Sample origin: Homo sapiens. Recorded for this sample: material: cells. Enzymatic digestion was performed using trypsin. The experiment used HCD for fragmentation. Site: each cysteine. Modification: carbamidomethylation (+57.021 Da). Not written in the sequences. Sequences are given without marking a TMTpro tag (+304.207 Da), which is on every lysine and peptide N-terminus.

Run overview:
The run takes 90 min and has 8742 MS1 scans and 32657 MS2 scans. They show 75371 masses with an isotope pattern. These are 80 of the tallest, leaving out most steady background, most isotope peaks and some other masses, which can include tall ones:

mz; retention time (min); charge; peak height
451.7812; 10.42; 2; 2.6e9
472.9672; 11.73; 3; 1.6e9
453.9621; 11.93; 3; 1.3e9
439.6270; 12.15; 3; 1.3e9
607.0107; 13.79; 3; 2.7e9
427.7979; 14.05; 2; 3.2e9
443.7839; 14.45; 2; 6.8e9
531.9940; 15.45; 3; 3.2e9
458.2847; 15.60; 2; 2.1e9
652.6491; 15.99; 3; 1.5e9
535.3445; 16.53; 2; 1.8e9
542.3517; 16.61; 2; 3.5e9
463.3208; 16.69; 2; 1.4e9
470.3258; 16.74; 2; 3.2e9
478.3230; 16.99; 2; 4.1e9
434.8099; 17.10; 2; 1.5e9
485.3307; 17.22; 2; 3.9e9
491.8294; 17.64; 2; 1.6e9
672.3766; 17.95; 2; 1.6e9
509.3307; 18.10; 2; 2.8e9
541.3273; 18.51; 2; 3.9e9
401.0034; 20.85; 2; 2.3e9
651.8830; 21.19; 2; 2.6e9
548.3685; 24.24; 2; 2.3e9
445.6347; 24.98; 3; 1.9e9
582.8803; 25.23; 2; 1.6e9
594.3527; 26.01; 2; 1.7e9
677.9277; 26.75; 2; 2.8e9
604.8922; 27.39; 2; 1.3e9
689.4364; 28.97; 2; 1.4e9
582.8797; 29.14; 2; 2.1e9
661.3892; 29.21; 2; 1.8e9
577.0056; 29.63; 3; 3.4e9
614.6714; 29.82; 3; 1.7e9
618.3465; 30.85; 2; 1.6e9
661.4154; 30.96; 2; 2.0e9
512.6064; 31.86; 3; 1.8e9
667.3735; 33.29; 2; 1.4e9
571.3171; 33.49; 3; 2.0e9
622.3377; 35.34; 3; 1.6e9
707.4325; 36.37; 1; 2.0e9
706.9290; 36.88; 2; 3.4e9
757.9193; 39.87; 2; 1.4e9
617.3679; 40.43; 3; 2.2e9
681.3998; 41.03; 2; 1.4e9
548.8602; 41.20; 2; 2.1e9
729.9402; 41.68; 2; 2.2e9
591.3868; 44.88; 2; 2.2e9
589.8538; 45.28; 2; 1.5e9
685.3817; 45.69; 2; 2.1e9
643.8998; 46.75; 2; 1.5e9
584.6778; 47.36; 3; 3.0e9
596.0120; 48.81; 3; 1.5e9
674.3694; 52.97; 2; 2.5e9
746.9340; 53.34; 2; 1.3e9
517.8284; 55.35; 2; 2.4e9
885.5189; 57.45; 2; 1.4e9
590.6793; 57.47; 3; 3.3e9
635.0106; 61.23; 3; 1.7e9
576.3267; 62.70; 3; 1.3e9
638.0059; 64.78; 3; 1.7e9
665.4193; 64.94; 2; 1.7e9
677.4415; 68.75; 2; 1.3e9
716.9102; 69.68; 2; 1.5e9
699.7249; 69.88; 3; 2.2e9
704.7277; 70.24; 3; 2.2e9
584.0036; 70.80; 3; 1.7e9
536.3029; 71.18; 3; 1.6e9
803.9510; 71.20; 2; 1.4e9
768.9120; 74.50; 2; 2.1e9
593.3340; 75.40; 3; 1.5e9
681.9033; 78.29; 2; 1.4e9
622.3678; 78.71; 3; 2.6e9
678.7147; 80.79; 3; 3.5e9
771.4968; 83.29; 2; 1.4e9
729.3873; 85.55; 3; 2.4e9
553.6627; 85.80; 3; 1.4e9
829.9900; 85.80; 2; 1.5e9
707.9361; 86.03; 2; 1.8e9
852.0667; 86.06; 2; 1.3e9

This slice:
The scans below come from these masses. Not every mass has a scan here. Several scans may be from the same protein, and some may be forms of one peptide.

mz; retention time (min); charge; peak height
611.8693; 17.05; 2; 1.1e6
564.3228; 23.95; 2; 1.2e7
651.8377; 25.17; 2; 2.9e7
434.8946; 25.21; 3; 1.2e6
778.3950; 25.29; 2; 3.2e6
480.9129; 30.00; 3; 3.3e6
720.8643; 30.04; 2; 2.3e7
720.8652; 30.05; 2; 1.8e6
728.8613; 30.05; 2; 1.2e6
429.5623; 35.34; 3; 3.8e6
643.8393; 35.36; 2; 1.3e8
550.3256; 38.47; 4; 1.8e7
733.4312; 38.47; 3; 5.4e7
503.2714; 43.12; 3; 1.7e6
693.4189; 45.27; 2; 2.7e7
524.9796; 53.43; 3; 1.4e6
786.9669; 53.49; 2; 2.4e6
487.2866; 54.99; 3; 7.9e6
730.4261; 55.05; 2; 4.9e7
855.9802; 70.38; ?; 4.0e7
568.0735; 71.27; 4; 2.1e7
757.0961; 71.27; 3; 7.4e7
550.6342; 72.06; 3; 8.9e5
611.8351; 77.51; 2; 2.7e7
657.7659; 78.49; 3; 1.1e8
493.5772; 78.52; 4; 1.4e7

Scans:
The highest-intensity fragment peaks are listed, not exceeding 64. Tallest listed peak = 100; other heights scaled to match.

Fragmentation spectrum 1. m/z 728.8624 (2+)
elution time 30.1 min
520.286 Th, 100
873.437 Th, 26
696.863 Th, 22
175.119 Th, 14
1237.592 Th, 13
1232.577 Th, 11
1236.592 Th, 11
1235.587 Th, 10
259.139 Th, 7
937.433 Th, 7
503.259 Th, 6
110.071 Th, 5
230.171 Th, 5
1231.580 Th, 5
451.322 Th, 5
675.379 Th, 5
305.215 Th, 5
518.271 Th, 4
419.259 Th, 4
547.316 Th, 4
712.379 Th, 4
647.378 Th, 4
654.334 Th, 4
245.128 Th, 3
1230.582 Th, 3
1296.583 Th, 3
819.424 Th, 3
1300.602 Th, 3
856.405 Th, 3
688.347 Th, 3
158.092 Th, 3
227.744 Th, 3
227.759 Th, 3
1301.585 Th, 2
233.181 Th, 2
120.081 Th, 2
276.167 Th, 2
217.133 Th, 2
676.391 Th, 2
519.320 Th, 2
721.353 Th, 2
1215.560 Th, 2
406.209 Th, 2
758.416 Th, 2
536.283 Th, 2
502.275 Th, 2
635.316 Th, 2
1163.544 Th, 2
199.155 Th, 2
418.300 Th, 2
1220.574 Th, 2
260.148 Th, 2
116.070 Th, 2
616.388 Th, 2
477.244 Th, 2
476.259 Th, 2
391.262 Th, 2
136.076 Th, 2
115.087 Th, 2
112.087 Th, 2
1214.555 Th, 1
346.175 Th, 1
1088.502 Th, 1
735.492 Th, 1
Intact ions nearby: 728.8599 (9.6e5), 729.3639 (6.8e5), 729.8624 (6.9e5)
Rank 1: NQQM(+15.99)DPFTR
Reliability: 99%
Other contenders: none close
Peak annotations: immonium R-NH3 = 112.087, immonium F = 120.081, y1-NH3 = 158.092, y1 = 175.119, int PF-CO = 217.133, int PF = 245.128, y2-NH3 = 259.139, y2 = 276.167, tag ion = 305.215, int PFT = 346.175, a1 = 391.262, y3-NH3 = 406.209, b1 = 419.259, y4-H2O = 502.275, y4-NH3 = 503.259, a2 = 519.320, y4 = 520.286, b2 = 547.316, y5 = 635.316, a3 = 647.378, b3 = 675.379, p-CH4SO++ = 696.863, b4-CH4SO = 758.416, b5-CH4SO = 873.437, b5 = 937.433, b7-H2O = 1163.544

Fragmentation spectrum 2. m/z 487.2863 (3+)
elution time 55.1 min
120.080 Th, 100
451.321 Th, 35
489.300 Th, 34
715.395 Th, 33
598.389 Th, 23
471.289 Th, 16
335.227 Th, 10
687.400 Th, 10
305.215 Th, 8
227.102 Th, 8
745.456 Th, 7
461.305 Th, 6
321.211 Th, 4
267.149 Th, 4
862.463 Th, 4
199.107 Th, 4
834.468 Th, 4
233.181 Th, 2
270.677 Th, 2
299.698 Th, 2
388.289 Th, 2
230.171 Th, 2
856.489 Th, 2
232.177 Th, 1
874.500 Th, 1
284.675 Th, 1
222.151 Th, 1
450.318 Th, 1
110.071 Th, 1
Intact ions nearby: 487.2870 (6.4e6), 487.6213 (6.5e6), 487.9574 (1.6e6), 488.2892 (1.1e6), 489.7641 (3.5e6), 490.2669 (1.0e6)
Rank 1: PSPEFFK
Reliability: 99%
Other contenders: none close
Peak annotations: immonium F = 120.080, int PE-CO = 199.107, int PE = 227.102, y2++ = 299.698, tag ion = 305.215, y1 = 451.321, a2 = 461.305, b2-H2O = 471.289, b2 = 489.300, y2 = 598.389, a4 = 687.400, b4 = 715.395, y3 = 745.456, a5 = 834.468, y4-H2O = 856.489, b5 = 862.463, y4 = 874.500

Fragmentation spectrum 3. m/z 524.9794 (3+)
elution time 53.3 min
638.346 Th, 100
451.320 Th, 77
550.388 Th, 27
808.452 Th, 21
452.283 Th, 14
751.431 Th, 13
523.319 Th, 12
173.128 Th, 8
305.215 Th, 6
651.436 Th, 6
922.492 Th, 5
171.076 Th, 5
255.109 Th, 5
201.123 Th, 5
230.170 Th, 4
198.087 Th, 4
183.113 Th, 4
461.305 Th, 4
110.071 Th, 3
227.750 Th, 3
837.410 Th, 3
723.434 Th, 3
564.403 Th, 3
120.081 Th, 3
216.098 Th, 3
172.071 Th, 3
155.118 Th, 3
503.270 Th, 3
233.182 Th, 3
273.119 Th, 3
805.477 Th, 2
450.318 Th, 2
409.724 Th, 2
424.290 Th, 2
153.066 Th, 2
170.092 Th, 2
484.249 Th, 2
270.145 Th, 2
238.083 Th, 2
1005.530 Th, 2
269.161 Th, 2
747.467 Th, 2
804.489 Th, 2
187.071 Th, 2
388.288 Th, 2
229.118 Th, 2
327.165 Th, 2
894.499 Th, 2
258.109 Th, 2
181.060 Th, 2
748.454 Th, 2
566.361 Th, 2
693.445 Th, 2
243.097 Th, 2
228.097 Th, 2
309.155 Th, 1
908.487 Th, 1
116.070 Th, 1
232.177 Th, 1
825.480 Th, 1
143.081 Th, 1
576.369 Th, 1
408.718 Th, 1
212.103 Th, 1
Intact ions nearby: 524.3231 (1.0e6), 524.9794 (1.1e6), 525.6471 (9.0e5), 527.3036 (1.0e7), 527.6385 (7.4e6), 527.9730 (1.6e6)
Rank 1: FADIGNTVK
Reliability: 99%
Other contenders: none close
Peak annotations: immonium F = 120.081, int GN = 172.071, int TV-CO = 173.128, int TV-H2O = 183.113, int AD = 187.071, int NT-H2O = 198.087, int TV = 201.123, int NT = 216.098, int DI = 229.118, int GNT-H2O = 255.109, int GNT = 273.119, tag ion = 305.215, a1 = 424.290, y1 = 451.320, b1 = 452.283, b2 = 523.319, y2 = 550.388, b3 = 638.346, y3 = 651.436, a4 = 723.434, y4-H2O = 747.467, y4-NH3 = 748.454, b4 = 751.431, y5-H2O = 804.489, y5-NH3 = 805.477, b5 = 808.452, a6 = 894.499, b6 = 922.492, b7-H2O = 1005.530

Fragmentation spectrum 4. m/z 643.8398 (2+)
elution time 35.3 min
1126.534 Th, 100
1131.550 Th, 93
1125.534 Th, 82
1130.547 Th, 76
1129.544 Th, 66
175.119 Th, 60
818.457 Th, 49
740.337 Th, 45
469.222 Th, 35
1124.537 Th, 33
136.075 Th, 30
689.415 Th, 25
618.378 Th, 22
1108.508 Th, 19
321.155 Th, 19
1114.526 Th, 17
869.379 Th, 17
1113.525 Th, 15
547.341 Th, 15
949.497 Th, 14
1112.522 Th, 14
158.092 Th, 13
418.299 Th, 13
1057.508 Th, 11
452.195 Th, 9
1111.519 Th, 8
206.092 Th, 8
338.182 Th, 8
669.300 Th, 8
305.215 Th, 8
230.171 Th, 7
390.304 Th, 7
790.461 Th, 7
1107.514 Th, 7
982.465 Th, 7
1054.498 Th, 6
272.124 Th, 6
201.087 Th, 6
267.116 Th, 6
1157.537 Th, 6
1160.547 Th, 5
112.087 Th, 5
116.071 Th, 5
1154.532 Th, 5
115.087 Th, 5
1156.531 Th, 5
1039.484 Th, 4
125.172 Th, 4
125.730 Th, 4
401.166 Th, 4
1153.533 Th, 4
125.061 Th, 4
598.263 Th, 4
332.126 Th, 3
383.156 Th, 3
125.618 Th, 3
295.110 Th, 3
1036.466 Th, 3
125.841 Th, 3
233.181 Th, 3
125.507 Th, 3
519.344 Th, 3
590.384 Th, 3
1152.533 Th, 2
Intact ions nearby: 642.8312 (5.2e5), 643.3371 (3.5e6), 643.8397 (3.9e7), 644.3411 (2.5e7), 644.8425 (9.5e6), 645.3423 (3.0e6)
Rank 1: LEAAEMYR
Reliability: 99%
Other contenders: none close
Peak annotations: immonium R-NH3 = 112.087, immonium Y = 136.075, y1-NH3 = 158.092, y1 = 175.119, int EAA = 272.124, tag ion = 305.215, y2-NH3 = 321.155, int AEM = 332.126, y2 = 338.182, a1 = 390.304, int EAAE = 401.166, b1 = 418.299, y3-NH3 = 452.195, y3 = 469.222, a2 = 519.344, b2 = 547.341, a3 = 590.384, y4 = 598.263, b3 = 618.378, y5 = 669.300, b4 = 689.415, y6 = 740.337, a5 = 790.461, b5 = 818.457, y7 = 869.379, b6 = 949.497

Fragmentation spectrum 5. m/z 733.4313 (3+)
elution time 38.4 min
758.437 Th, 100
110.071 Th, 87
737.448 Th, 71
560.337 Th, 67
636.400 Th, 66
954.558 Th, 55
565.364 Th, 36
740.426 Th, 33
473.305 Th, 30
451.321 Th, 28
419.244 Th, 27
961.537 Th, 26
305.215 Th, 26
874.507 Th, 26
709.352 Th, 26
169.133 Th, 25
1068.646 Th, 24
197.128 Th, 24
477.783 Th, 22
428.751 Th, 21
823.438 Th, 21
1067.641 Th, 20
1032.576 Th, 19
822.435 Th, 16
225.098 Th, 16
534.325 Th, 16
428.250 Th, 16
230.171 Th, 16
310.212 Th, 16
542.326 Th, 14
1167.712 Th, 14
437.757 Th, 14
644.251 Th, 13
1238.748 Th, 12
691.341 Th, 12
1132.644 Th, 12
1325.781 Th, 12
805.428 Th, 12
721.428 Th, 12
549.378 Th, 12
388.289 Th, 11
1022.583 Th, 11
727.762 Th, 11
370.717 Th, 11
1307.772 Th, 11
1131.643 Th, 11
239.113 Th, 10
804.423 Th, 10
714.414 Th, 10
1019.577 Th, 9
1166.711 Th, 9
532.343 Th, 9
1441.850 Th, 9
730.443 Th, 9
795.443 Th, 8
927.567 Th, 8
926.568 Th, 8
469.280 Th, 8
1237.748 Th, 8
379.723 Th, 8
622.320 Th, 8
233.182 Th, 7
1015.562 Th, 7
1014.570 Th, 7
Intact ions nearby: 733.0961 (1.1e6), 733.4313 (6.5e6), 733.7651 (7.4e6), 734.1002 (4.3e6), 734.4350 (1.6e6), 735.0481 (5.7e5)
Rank 1: PASPTPVIVASHTANK
Reliability: 99%
Other contenders: none close
Peak annotations: immonium H = 110.071, int PV-CO = 169.133, int PV = 197.128, int SH = 225.098, int HT = 239.113, tag ion = 305.215, int PVI = 310.212, y5-H2O++ = 428.751, y5++ = 437.757, y1 = 451.321, b2 = 473.305, a3 = 532.343, b3-H2O = 542.326, b3 = 560.337, y2 = 565.364, y3 = 636.400, p-NH3+++ = 727.762, a5 = 730.443, y4 = 737.448, b5-H2O = 740.426, b5 = 758.437, y5 = 874.507, a7 = 926.568, a7 isotope = 927.567, b7 = 954.558, y6 = 961.537, y7-H2O = 1014.570, y7 = 1032.576, b8 = 1067.641, b8 isotope = 1068.646, y8 = 1131.643, y8 isotope = 1132.644, b9 = 1166.711, b10 = 1237.748, y10-H2O = 1325.781

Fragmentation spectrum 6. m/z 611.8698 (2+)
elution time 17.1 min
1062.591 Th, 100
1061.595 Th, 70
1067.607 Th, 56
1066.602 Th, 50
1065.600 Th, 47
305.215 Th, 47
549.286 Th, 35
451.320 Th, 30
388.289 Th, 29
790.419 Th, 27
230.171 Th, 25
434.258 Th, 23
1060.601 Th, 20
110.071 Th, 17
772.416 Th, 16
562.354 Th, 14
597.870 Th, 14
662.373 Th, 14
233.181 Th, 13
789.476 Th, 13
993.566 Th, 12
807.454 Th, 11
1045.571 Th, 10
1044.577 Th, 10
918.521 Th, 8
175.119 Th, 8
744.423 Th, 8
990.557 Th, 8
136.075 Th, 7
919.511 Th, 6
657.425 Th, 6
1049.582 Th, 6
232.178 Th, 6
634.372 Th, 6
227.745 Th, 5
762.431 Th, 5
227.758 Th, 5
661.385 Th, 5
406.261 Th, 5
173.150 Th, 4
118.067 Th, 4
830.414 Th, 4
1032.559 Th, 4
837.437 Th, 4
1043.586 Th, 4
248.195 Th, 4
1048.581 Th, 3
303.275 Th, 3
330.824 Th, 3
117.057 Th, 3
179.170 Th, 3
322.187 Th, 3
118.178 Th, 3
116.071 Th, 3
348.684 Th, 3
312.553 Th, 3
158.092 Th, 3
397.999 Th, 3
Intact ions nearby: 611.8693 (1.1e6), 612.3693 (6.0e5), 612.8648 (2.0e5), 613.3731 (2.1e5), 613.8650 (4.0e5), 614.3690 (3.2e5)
Rank 1: no confident match

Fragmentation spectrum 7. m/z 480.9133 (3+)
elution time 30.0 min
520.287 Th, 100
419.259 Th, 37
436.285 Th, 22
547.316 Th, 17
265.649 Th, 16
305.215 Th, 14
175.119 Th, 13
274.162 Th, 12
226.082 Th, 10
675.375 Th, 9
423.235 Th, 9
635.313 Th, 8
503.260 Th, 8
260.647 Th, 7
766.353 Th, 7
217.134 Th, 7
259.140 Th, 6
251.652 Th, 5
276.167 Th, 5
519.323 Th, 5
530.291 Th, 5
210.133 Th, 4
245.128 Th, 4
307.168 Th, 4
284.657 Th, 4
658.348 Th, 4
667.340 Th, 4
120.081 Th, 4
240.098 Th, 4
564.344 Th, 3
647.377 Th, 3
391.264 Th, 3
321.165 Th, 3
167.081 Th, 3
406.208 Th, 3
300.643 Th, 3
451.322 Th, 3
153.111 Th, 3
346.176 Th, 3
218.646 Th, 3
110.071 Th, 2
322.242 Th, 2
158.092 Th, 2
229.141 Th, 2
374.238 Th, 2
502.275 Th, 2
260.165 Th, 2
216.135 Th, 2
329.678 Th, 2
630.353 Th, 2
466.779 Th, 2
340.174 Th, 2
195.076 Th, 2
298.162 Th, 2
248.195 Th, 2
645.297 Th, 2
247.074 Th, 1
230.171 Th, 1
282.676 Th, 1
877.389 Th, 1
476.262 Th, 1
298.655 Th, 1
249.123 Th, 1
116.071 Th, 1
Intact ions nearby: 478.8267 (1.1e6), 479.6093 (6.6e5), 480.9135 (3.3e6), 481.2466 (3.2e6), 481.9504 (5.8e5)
Against scan 1, the neutral mass is about 15.99 Da lighter. Shared peaks include scan 1's b1, b2, b3, y1, y2, y4 and y5.
Rank 1: NQQMDPFTR
Reliability: 99%
Other contenders: none close
Peak annotations: immonium F = 120.081, y1-NH3 = 158.092, y1 = 175.119, int PF-CO = 217.134, int PF = 245.128, int MD = 247.074, int FT = 249.123, y2-NH3 = 259.140, y4++ = 260.647, y2 = 276.167, tag ion = 305.215, int PFT = 346.176, a1 = 391.264, y3-NH3 = 406.208, b1 = 419.259, y3 = 423.235, y4-H2O = 502.275, y4-NH3 = 503.260, a2 = 519.323, y4 = 520.287, b2-NH3 = 530.291, b2 = 547.316, y5 = 635.313, a3 = 647.377, b3-NH3 = 658.348, b3 = 675.375, y6 = 766.353, y7-NH3 = 877.389

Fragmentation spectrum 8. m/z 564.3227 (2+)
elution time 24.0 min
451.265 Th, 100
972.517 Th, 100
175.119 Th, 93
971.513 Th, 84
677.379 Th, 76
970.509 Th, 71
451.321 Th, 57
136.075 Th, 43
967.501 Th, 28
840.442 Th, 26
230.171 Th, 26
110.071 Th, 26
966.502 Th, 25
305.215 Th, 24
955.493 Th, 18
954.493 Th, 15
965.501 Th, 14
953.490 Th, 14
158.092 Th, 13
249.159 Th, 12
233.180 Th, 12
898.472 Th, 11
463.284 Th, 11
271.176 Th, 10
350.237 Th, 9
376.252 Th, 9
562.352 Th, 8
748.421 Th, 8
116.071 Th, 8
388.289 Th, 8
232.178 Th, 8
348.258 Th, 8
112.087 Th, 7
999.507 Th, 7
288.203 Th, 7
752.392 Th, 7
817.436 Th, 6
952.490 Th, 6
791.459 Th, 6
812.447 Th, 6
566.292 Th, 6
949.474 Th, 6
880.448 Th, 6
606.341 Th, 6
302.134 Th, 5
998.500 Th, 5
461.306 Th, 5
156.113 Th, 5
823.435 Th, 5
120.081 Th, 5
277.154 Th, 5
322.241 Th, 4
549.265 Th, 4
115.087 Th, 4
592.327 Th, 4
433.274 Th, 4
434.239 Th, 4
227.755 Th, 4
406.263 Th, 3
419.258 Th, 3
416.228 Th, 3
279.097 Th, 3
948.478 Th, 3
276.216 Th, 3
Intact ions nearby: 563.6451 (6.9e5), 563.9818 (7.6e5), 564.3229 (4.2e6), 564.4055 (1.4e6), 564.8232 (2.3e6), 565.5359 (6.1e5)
Rank 1: ASVDYIR
Reliability: 99%
Other contenders: none close
Peak annotations: immonium R-NH3 = 112.087, immonium Y = 136.075, y1-NH3 = 158.092, y1 = 175.119, y2-NH3 = 271.176, y2 = 288.203, int SVD = 302.134, tag ion = 305.215, a1 = 348.258, b1 = 376.252, y3-NH3 = 434.239, y3 = 451.265, b2 = 463.284, y4-NH3 = 549.265, b3 = 562.352, y4 = 566.292, b4 = 677.379, y6 = 752.392, a5 = 812.447, b5 = 840.442

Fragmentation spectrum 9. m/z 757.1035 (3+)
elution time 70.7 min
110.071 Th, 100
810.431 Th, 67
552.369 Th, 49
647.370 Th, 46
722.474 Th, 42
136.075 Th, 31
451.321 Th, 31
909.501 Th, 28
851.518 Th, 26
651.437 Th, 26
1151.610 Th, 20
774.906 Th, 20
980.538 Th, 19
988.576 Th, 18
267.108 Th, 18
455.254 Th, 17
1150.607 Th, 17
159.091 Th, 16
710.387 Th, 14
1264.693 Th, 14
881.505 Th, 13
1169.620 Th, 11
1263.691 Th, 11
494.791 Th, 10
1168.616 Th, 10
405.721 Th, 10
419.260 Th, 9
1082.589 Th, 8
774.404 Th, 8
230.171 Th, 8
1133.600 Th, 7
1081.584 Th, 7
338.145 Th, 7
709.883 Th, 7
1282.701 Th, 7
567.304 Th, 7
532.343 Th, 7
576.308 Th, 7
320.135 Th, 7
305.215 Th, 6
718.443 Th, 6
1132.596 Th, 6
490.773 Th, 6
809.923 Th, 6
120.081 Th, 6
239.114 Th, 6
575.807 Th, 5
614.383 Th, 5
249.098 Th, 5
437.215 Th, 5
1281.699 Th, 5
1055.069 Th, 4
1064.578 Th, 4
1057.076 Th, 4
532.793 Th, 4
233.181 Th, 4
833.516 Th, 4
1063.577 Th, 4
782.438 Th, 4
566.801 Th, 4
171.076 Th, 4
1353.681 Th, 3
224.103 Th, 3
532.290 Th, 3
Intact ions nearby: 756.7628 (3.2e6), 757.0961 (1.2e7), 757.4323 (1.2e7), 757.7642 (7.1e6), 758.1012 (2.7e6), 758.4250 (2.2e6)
Rank 1: NLDYVATSIHEAVTK
Reliability: 90%
Other contenders: none close
Peak annotations: immonium H = 110.071, immonium Y = 136.075, int HE-CO = 239.114, int HE-H2O = 249.098, int HE = 267.108, tag ion = 305.215, int HEA-H2O = 320.135, int HEA = 338.145, b1 = 419.260, int HEAV = 437.215, y1 = 451.321, y6++ = 494.791, b2 = 532.343, y2 = 552.369, b3 = 647.370, y3 = 651.437, b10++ = 709.883, y4 = 722.474, b11++ = 774.404, a4 = 782.438, b12++ = 809.923, b4 = 810.431, y5 = 851.518, a5 = 881.505, b5 = 909.501, b6 = 980.538, y6 = 988.576, b7-H2O = 1063.577, b7-H2O isotope = 1064.578, b7 = 1081.584, b7 isotope = 1082.589, b8-H2O = 1150.607, b8-H2O isotope = 1151.610, b8 = 1168.616, b8 isotope = 1169.620, b9-H2O = 1263.691, b9-H2O isotope = 1264.693, b9 = 1281.699, b9 isotope = 1282.701

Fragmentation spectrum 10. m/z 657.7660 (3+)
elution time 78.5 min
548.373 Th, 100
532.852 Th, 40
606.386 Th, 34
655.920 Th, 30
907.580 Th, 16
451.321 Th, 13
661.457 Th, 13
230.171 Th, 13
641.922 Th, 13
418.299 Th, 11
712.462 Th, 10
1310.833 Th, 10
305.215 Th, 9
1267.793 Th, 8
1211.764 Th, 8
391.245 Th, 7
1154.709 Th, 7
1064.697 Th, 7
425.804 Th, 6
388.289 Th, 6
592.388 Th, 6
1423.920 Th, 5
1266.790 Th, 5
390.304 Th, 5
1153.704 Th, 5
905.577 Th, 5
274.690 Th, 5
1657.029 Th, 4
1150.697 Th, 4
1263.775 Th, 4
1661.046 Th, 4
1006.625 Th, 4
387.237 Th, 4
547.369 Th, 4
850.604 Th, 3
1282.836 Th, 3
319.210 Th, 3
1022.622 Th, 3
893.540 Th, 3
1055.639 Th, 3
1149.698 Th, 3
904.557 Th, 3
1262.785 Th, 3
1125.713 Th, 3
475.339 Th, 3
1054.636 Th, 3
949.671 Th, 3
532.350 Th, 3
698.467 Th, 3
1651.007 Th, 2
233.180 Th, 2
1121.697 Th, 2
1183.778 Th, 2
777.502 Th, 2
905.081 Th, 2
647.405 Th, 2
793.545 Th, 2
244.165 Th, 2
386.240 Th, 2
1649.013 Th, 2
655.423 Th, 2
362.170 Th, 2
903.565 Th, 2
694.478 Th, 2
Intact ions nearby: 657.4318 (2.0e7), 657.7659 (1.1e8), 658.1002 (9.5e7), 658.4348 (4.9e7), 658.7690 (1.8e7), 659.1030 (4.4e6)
Rank 1: IKVDFVIPK
Reliability: 99%
Other contenders: none close
Peak annotations: y2++ = 274.690, tag ion = 305.215, int VDF = 362.170, a1 = 390.304, b1 = 418.299, b2++ = 425.804, y1 = 451.321, b3++ = 475.339, b4++ = 532.852, y2 = 548.373, b5++ = 606.386, b6-NH3++ = 647.405, b6++ = 655.920, y3 = 661.457, b7++ = 712.462, y8++ = 777.502, b2 = 850.604, b3 = 949.671, y6 = 1022.622, b4 = 1064.697, y7 = 1121.697, a5 = 1183.778, b5 = 1211.764, a6 = 1282.836, b6 = 1310.833, b7 = 1423.920

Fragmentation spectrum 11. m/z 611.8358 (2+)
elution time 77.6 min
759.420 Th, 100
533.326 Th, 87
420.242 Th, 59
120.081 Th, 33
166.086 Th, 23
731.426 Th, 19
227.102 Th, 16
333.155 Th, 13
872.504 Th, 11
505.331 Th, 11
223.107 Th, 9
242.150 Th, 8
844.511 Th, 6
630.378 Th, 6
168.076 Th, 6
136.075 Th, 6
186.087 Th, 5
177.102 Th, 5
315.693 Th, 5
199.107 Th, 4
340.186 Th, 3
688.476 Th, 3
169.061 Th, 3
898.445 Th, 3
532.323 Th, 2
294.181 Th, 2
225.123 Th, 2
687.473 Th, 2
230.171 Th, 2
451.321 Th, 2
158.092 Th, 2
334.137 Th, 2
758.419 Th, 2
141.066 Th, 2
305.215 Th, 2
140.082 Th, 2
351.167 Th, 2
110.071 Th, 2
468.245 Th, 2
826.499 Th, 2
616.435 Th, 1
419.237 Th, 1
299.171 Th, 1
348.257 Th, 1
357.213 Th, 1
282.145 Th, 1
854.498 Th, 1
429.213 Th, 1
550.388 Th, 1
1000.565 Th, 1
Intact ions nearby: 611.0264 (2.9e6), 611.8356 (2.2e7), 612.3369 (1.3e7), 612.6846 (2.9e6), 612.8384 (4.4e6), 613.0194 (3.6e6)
Rank 1: DIPELQGF
Reliability: 99%
Other contenders: none close
Peak annotations: immonium F = 120.081, int QG-CO = 158.092, y1 = 166.086, int QG = 186.087, int PE-CO = 199.107, y2 = 223.107, int PE = 227.102, int LQ = 242.150, int LQG = 299.171, tag ion = 305.215, y3-H2O = 333.155, y3-NH3 = 334.137, int IPE = 340.186, y3 = 351.167, b1 = 420.242, int PELQ = 468.245, a2 = 505.331, b2 = 533.326, b3 = 630.378, a4 = 731.426, b4 = 759.420, a5 = 844.511, b5-H2O = 854.498, b5 = 872.504, b6 = 1000.565

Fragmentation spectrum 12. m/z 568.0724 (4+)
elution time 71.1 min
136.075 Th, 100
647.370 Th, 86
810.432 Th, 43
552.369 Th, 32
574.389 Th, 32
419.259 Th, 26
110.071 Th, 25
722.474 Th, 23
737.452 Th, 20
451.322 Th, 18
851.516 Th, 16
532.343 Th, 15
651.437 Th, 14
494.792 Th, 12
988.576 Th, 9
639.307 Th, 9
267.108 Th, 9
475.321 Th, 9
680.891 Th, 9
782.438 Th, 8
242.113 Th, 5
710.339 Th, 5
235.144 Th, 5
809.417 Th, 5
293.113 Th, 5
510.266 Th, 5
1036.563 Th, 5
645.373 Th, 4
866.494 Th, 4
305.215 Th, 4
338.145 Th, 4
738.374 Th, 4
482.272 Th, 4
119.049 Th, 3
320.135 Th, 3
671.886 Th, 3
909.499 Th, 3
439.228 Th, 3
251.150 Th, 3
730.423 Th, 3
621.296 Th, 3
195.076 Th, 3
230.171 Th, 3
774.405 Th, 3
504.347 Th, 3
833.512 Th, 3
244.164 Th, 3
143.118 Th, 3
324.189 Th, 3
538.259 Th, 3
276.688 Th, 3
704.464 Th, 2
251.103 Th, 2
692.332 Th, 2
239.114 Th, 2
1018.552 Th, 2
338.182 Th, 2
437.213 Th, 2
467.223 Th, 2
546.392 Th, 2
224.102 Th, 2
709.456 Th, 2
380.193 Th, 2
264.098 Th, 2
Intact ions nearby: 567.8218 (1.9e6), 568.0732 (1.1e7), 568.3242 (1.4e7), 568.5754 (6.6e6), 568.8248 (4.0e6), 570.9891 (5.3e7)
Same neutral mass as scan 9, at another charge and at about the same time. Shared peaks include that scan's b11++, y1, y2, y3, y4, y5, y6 and y6++.
Rank 1: NLDYVATSIHEAVTK
Reliability: 99%
Other contenders: none close
Peak annotations: immonium H = 110.071, immonium Y = 136.075, int HE-CO = 239.114, int IH = 251.150, int HE = 267.108, y2++ = 276.688, tag ion = 305.215, int HEA-H2O = 320.135, int HEA = 338.145, int SIH = 338.182, int IHE = 380.193, b1 = 419.259, int HEAV = 437.213, int TSIH = 439.228, y1 = 451.322, int SIHE = 467.223, y6++ = 494.792, a2 = 504.347, b2 = 532.343, y2 = 552.369, y9++ = 645.373, b3 = 647.370, y3 = 651.437, y10-H2O++ = 671.886, y10++ = 680.891, y4-H2O = 704.464, y4 = 722.474, y11++ = 730.423, b11++ = 774.405, a4 = 782.438, b4 = 810.432, y5-H2O = 833.512, y5 = 851.516, b5 = 909.499, y6 = 988.576

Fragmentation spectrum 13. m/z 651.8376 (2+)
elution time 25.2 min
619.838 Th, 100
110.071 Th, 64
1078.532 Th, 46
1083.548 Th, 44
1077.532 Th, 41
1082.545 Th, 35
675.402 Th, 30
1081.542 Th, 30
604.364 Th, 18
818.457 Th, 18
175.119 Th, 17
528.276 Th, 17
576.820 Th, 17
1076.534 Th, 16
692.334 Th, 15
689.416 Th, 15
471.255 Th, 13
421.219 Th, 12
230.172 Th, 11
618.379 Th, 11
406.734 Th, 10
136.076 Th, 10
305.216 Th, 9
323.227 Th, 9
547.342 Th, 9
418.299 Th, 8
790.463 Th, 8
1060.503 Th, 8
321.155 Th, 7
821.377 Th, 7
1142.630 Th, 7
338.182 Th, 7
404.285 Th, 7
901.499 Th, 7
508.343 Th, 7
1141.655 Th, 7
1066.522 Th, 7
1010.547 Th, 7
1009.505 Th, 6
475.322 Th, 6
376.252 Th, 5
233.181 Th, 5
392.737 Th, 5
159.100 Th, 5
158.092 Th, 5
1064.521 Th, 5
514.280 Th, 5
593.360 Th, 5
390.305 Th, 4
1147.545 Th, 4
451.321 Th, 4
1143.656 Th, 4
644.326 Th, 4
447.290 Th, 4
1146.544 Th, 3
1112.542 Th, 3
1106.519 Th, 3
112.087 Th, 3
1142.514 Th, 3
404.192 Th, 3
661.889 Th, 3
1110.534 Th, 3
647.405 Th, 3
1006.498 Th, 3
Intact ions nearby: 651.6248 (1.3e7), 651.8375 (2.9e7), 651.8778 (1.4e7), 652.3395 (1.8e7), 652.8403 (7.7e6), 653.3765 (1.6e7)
Against scan 4, this peptide measures about 16.00 Da heavier. The peaks in common include scan 4's b1, b2, b3, b4, b5, y1 and y2.
Rank 1: LEAAEM(+15.99)YR
Reliability: 90%
Other contenders: none close
Peak annotations: immonium R-NH3 = 112.087, immonium Y = 136.076, y1-NH3 = 158.092, y1 = 175.119, tag ion = 305.216, y2-NH3 = 321.155, y2 = 338.182, a1 = 390.305, b1 = 418.299, y3-CH4SO = 421.219, b2 = 547.342, b3 = 618.379, p-CH4SO++ = 619.838, b4 = 689.416, y6-CH4SO = 692.334, a5 = 790.463, b5 = 818.457, y7-CH4SO = 821.377, b6-CH4SO = 901.499

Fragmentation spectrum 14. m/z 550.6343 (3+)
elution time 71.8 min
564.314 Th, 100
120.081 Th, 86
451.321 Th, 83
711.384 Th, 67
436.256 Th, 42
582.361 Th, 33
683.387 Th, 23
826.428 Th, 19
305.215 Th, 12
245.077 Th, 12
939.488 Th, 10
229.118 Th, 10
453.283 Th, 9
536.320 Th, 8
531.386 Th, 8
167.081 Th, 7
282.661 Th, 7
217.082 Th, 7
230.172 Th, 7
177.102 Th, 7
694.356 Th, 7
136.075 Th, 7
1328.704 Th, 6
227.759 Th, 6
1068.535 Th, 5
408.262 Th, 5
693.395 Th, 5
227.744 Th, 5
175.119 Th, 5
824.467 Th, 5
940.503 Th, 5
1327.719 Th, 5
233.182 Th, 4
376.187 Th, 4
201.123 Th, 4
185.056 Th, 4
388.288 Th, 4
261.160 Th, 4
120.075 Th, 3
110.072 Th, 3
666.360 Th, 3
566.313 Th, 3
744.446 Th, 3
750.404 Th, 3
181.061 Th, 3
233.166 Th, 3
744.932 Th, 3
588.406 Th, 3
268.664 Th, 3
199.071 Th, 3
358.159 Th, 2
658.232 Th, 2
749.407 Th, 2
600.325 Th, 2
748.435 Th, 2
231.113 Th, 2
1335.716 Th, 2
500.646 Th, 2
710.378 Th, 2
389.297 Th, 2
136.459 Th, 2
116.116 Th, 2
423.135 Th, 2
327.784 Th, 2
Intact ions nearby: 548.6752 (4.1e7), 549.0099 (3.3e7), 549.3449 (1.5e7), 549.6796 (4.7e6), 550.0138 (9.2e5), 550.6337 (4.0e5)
Rank 1: MQFLDEMK
Reliability: 98%
Other contenders: none close
Peak annotations: immonium F = 120.081, int LD-CO = 201.123, int DE-CO = 217.082, int LD = 229.118, int FL-CO = 233.166, int DE = 245.077, int FL = 261.160, tag ion = 305.215, int LDE = 358.159, int FLD = 376.187, a1 = 408.262, b1 = 436.256, y1 = 451.321, a2 = 536.320, b2 = 564.314, y2 = 582.361, a3 = 683.387, y3-H2O = 693.395, b3-NH3 = 694.356, b3 = 711.384, b4 = 824.467, y4 = 826.428, b5 = 939.488, b6 = 1068.535

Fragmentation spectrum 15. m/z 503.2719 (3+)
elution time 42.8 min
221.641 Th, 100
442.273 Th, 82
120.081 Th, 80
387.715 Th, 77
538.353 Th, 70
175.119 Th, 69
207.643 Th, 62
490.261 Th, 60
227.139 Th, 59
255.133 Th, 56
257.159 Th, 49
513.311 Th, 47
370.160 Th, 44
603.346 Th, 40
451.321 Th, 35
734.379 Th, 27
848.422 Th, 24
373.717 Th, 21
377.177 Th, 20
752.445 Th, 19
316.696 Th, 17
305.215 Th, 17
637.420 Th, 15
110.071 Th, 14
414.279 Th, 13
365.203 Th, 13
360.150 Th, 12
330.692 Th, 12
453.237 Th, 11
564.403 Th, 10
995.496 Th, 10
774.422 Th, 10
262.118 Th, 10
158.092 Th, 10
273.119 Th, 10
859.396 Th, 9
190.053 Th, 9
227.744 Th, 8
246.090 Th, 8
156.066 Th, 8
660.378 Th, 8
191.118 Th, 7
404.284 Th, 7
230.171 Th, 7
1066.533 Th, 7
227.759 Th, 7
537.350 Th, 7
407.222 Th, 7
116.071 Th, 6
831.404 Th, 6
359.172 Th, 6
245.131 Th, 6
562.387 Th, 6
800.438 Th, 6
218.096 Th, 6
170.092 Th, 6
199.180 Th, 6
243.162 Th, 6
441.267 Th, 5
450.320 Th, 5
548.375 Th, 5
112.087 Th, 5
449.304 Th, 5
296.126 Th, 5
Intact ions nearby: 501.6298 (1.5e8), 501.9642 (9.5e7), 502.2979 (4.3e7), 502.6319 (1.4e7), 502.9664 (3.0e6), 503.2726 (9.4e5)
Rank 1: HAFNMLISDR
Reliability: 99%
Other contenders: none close
Peak annotations: immonium H = 110.071, immonium R-NH3 = 112.087, immonium F = 120.081, y1-NH3 = 158.092, y1 = 175.119, int NM-CO = 218.096, b1++ = 221.641, int ML = 245.131, int NM = 246.090, b2++ = 257.159, int FN = 262.118, y2-NH3 = 273.119, tag ion = 305.215, b3++ = 330.692, y3-H2O = 359.172, y3-NH3 = 360.150, y3 = 377.177, b4++ = 387.715, a1 = 414.279, b1 = 442.273, b5++ = 453.237, y4 = 490.261, b2 = 513.311, y5 = 603.346, b3 = 660.378, y6 = 734.379, b4 = 774.422, y7-NH3 = 831.404, y7 = 848.422, y8 = 995.496, y9 = 1066.533

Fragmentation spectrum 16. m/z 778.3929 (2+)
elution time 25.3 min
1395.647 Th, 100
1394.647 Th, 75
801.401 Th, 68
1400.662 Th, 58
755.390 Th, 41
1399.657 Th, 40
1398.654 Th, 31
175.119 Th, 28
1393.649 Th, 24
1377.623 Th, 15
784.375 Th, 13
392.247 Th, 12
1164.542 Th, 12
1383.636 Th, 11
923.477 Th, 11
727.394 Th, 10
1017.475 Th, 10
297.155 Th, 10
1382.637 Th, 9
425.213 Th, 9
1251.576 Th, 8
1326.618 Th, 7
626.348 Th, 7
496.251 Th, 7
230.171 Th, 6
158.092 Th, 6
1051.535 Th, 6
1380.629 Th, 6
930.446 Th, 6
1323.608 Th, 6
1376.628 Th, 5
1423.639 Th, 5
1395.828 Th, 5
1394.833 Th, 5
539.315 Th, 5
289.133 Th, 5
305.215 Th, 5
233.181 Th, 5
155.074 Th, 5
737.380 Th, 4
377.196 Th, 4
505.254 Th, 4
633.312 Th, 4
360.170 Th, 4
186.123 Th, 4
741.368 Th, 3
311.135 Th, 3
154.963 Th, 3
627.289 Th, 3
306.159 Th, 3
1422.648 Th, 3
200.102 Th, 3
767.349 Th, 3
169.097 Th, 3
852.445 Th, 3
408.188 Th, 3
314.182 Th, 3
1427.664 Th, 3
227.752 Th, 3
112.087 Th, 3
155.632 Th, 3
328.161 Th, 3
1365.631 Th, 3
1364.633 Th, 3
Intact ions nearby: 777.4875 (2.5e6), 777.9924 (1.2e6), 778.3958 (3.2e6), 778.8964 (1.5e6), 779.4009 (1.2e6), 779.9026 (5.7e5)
Rank 1: SFSEPAQQAMR
Reliability: 99%
Other contenders: none close
Peak annotations: immonium R-NH3 = 112.087, y1-NH3 = 158.092, y1 = 175.119, y2-NH3 = 289.133, int PAQ = 297.155, tag ion = 305.215, y2 = 306.159, int AQQ = 328.161, y3-NH3 = 360.170, y3 = 377.196, b1 = 392.247, int PAQQ = 425.213, int PAQQA = 496.251, y4 = 505.254, b2 = 539.315, b3 = 626.348, int PAQQAM = 627.289, y5 = 633.312, a4 = 727.394, b4-H2O = 737.380, b4 = 755.390, y7-NH3 = 784.375, y7 = 801.401, b5 = 852.445, b6 = 923.477, y8 = 930.446, y9 = 1017.475, b7 = 1051.535, y10 = 1164.542, b10-NH3 = 1364.633, b10-NH3 isotope = 1365.631

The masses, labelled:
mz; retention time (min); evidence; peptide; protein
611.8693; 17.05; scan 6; unknown; -
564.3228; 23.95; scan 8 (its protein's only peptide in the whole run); ASVDYIR; TFE3 (or a close relative) (rests on one peptide)
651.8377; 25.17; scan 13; LEAAEM(+15.99)YR; UMPS
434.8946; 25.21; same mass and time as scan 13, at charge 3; LEAAEM(+15.99)YR; UMPS
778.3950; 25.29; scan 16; SFSEPAQQAMR; GAA
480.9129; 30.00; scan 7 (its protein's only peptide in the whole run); NQQMDPFTR; RTF1 (rests on one peptide)
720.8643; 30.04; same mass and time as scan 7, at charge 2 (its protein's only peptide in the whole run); NQQMDPFTR; RTF1 (rests on one peptide)
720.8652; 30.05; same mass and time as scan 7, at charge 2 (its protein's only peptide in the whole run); NQQMDPFTR; RTF1 (rests on one peptide)
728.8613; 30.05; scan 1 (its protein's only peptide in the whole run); NQQM(+15.99)DPFTR; RTF1 (rests on one peptide)
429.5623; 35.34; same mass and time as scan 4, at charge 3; LEAAEMYR; UMPS
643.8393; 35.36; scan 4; LEAAEMYR; UMPS
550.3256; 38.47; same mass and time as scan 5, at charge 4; PASPTPVIVASHTANK; COPB2
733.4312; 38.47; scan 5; PASPTPVIVASHTANK; COPB2
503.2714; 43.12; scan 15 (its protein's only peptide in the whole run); HAFNMLISDR; GALNT11 (rests on one peptide)
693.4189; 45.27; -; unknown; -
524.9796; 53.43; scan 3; FADIGNTVK; UMPS
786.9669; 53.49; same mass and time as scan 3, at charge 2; FADIGNTVK; UMPS
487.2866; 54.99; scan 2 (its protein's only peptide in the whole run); PSPEFFK; LHPP (rests on one peptide)
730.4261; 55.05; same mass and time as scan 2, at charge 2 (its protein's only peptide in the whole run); PSPEFFK; LHPP (rests on one peptide)
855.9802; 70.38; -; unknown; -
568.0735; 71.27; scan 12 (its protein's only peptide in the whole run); NLDYVATSIHEAVTK; GOT1 (rests on one peptide)
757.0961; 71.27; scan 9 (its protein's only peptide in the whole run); NLDYVATSIHEAVTK; GOT1 (rests on one peptide)
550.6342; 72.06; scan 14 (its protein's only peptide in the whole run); MQFLDEMK; RTEL1 (rests on one peptide)
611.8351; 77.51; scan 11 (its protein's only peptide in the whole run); DIPELQGF; AACS (rests on one peptide)
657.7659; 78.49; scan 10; IKVDFVIPK; CSDE1
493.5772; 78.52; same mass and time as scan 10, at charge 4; IKVDFVIPK; CSDE1

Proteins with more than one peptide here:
- Scans 3, 4 and 13: 2 peptides of Uridine 5'-monophosphate synthase (UMPS, P11172). These scans cover residues 315-323 and 460-467 of its 480 residues.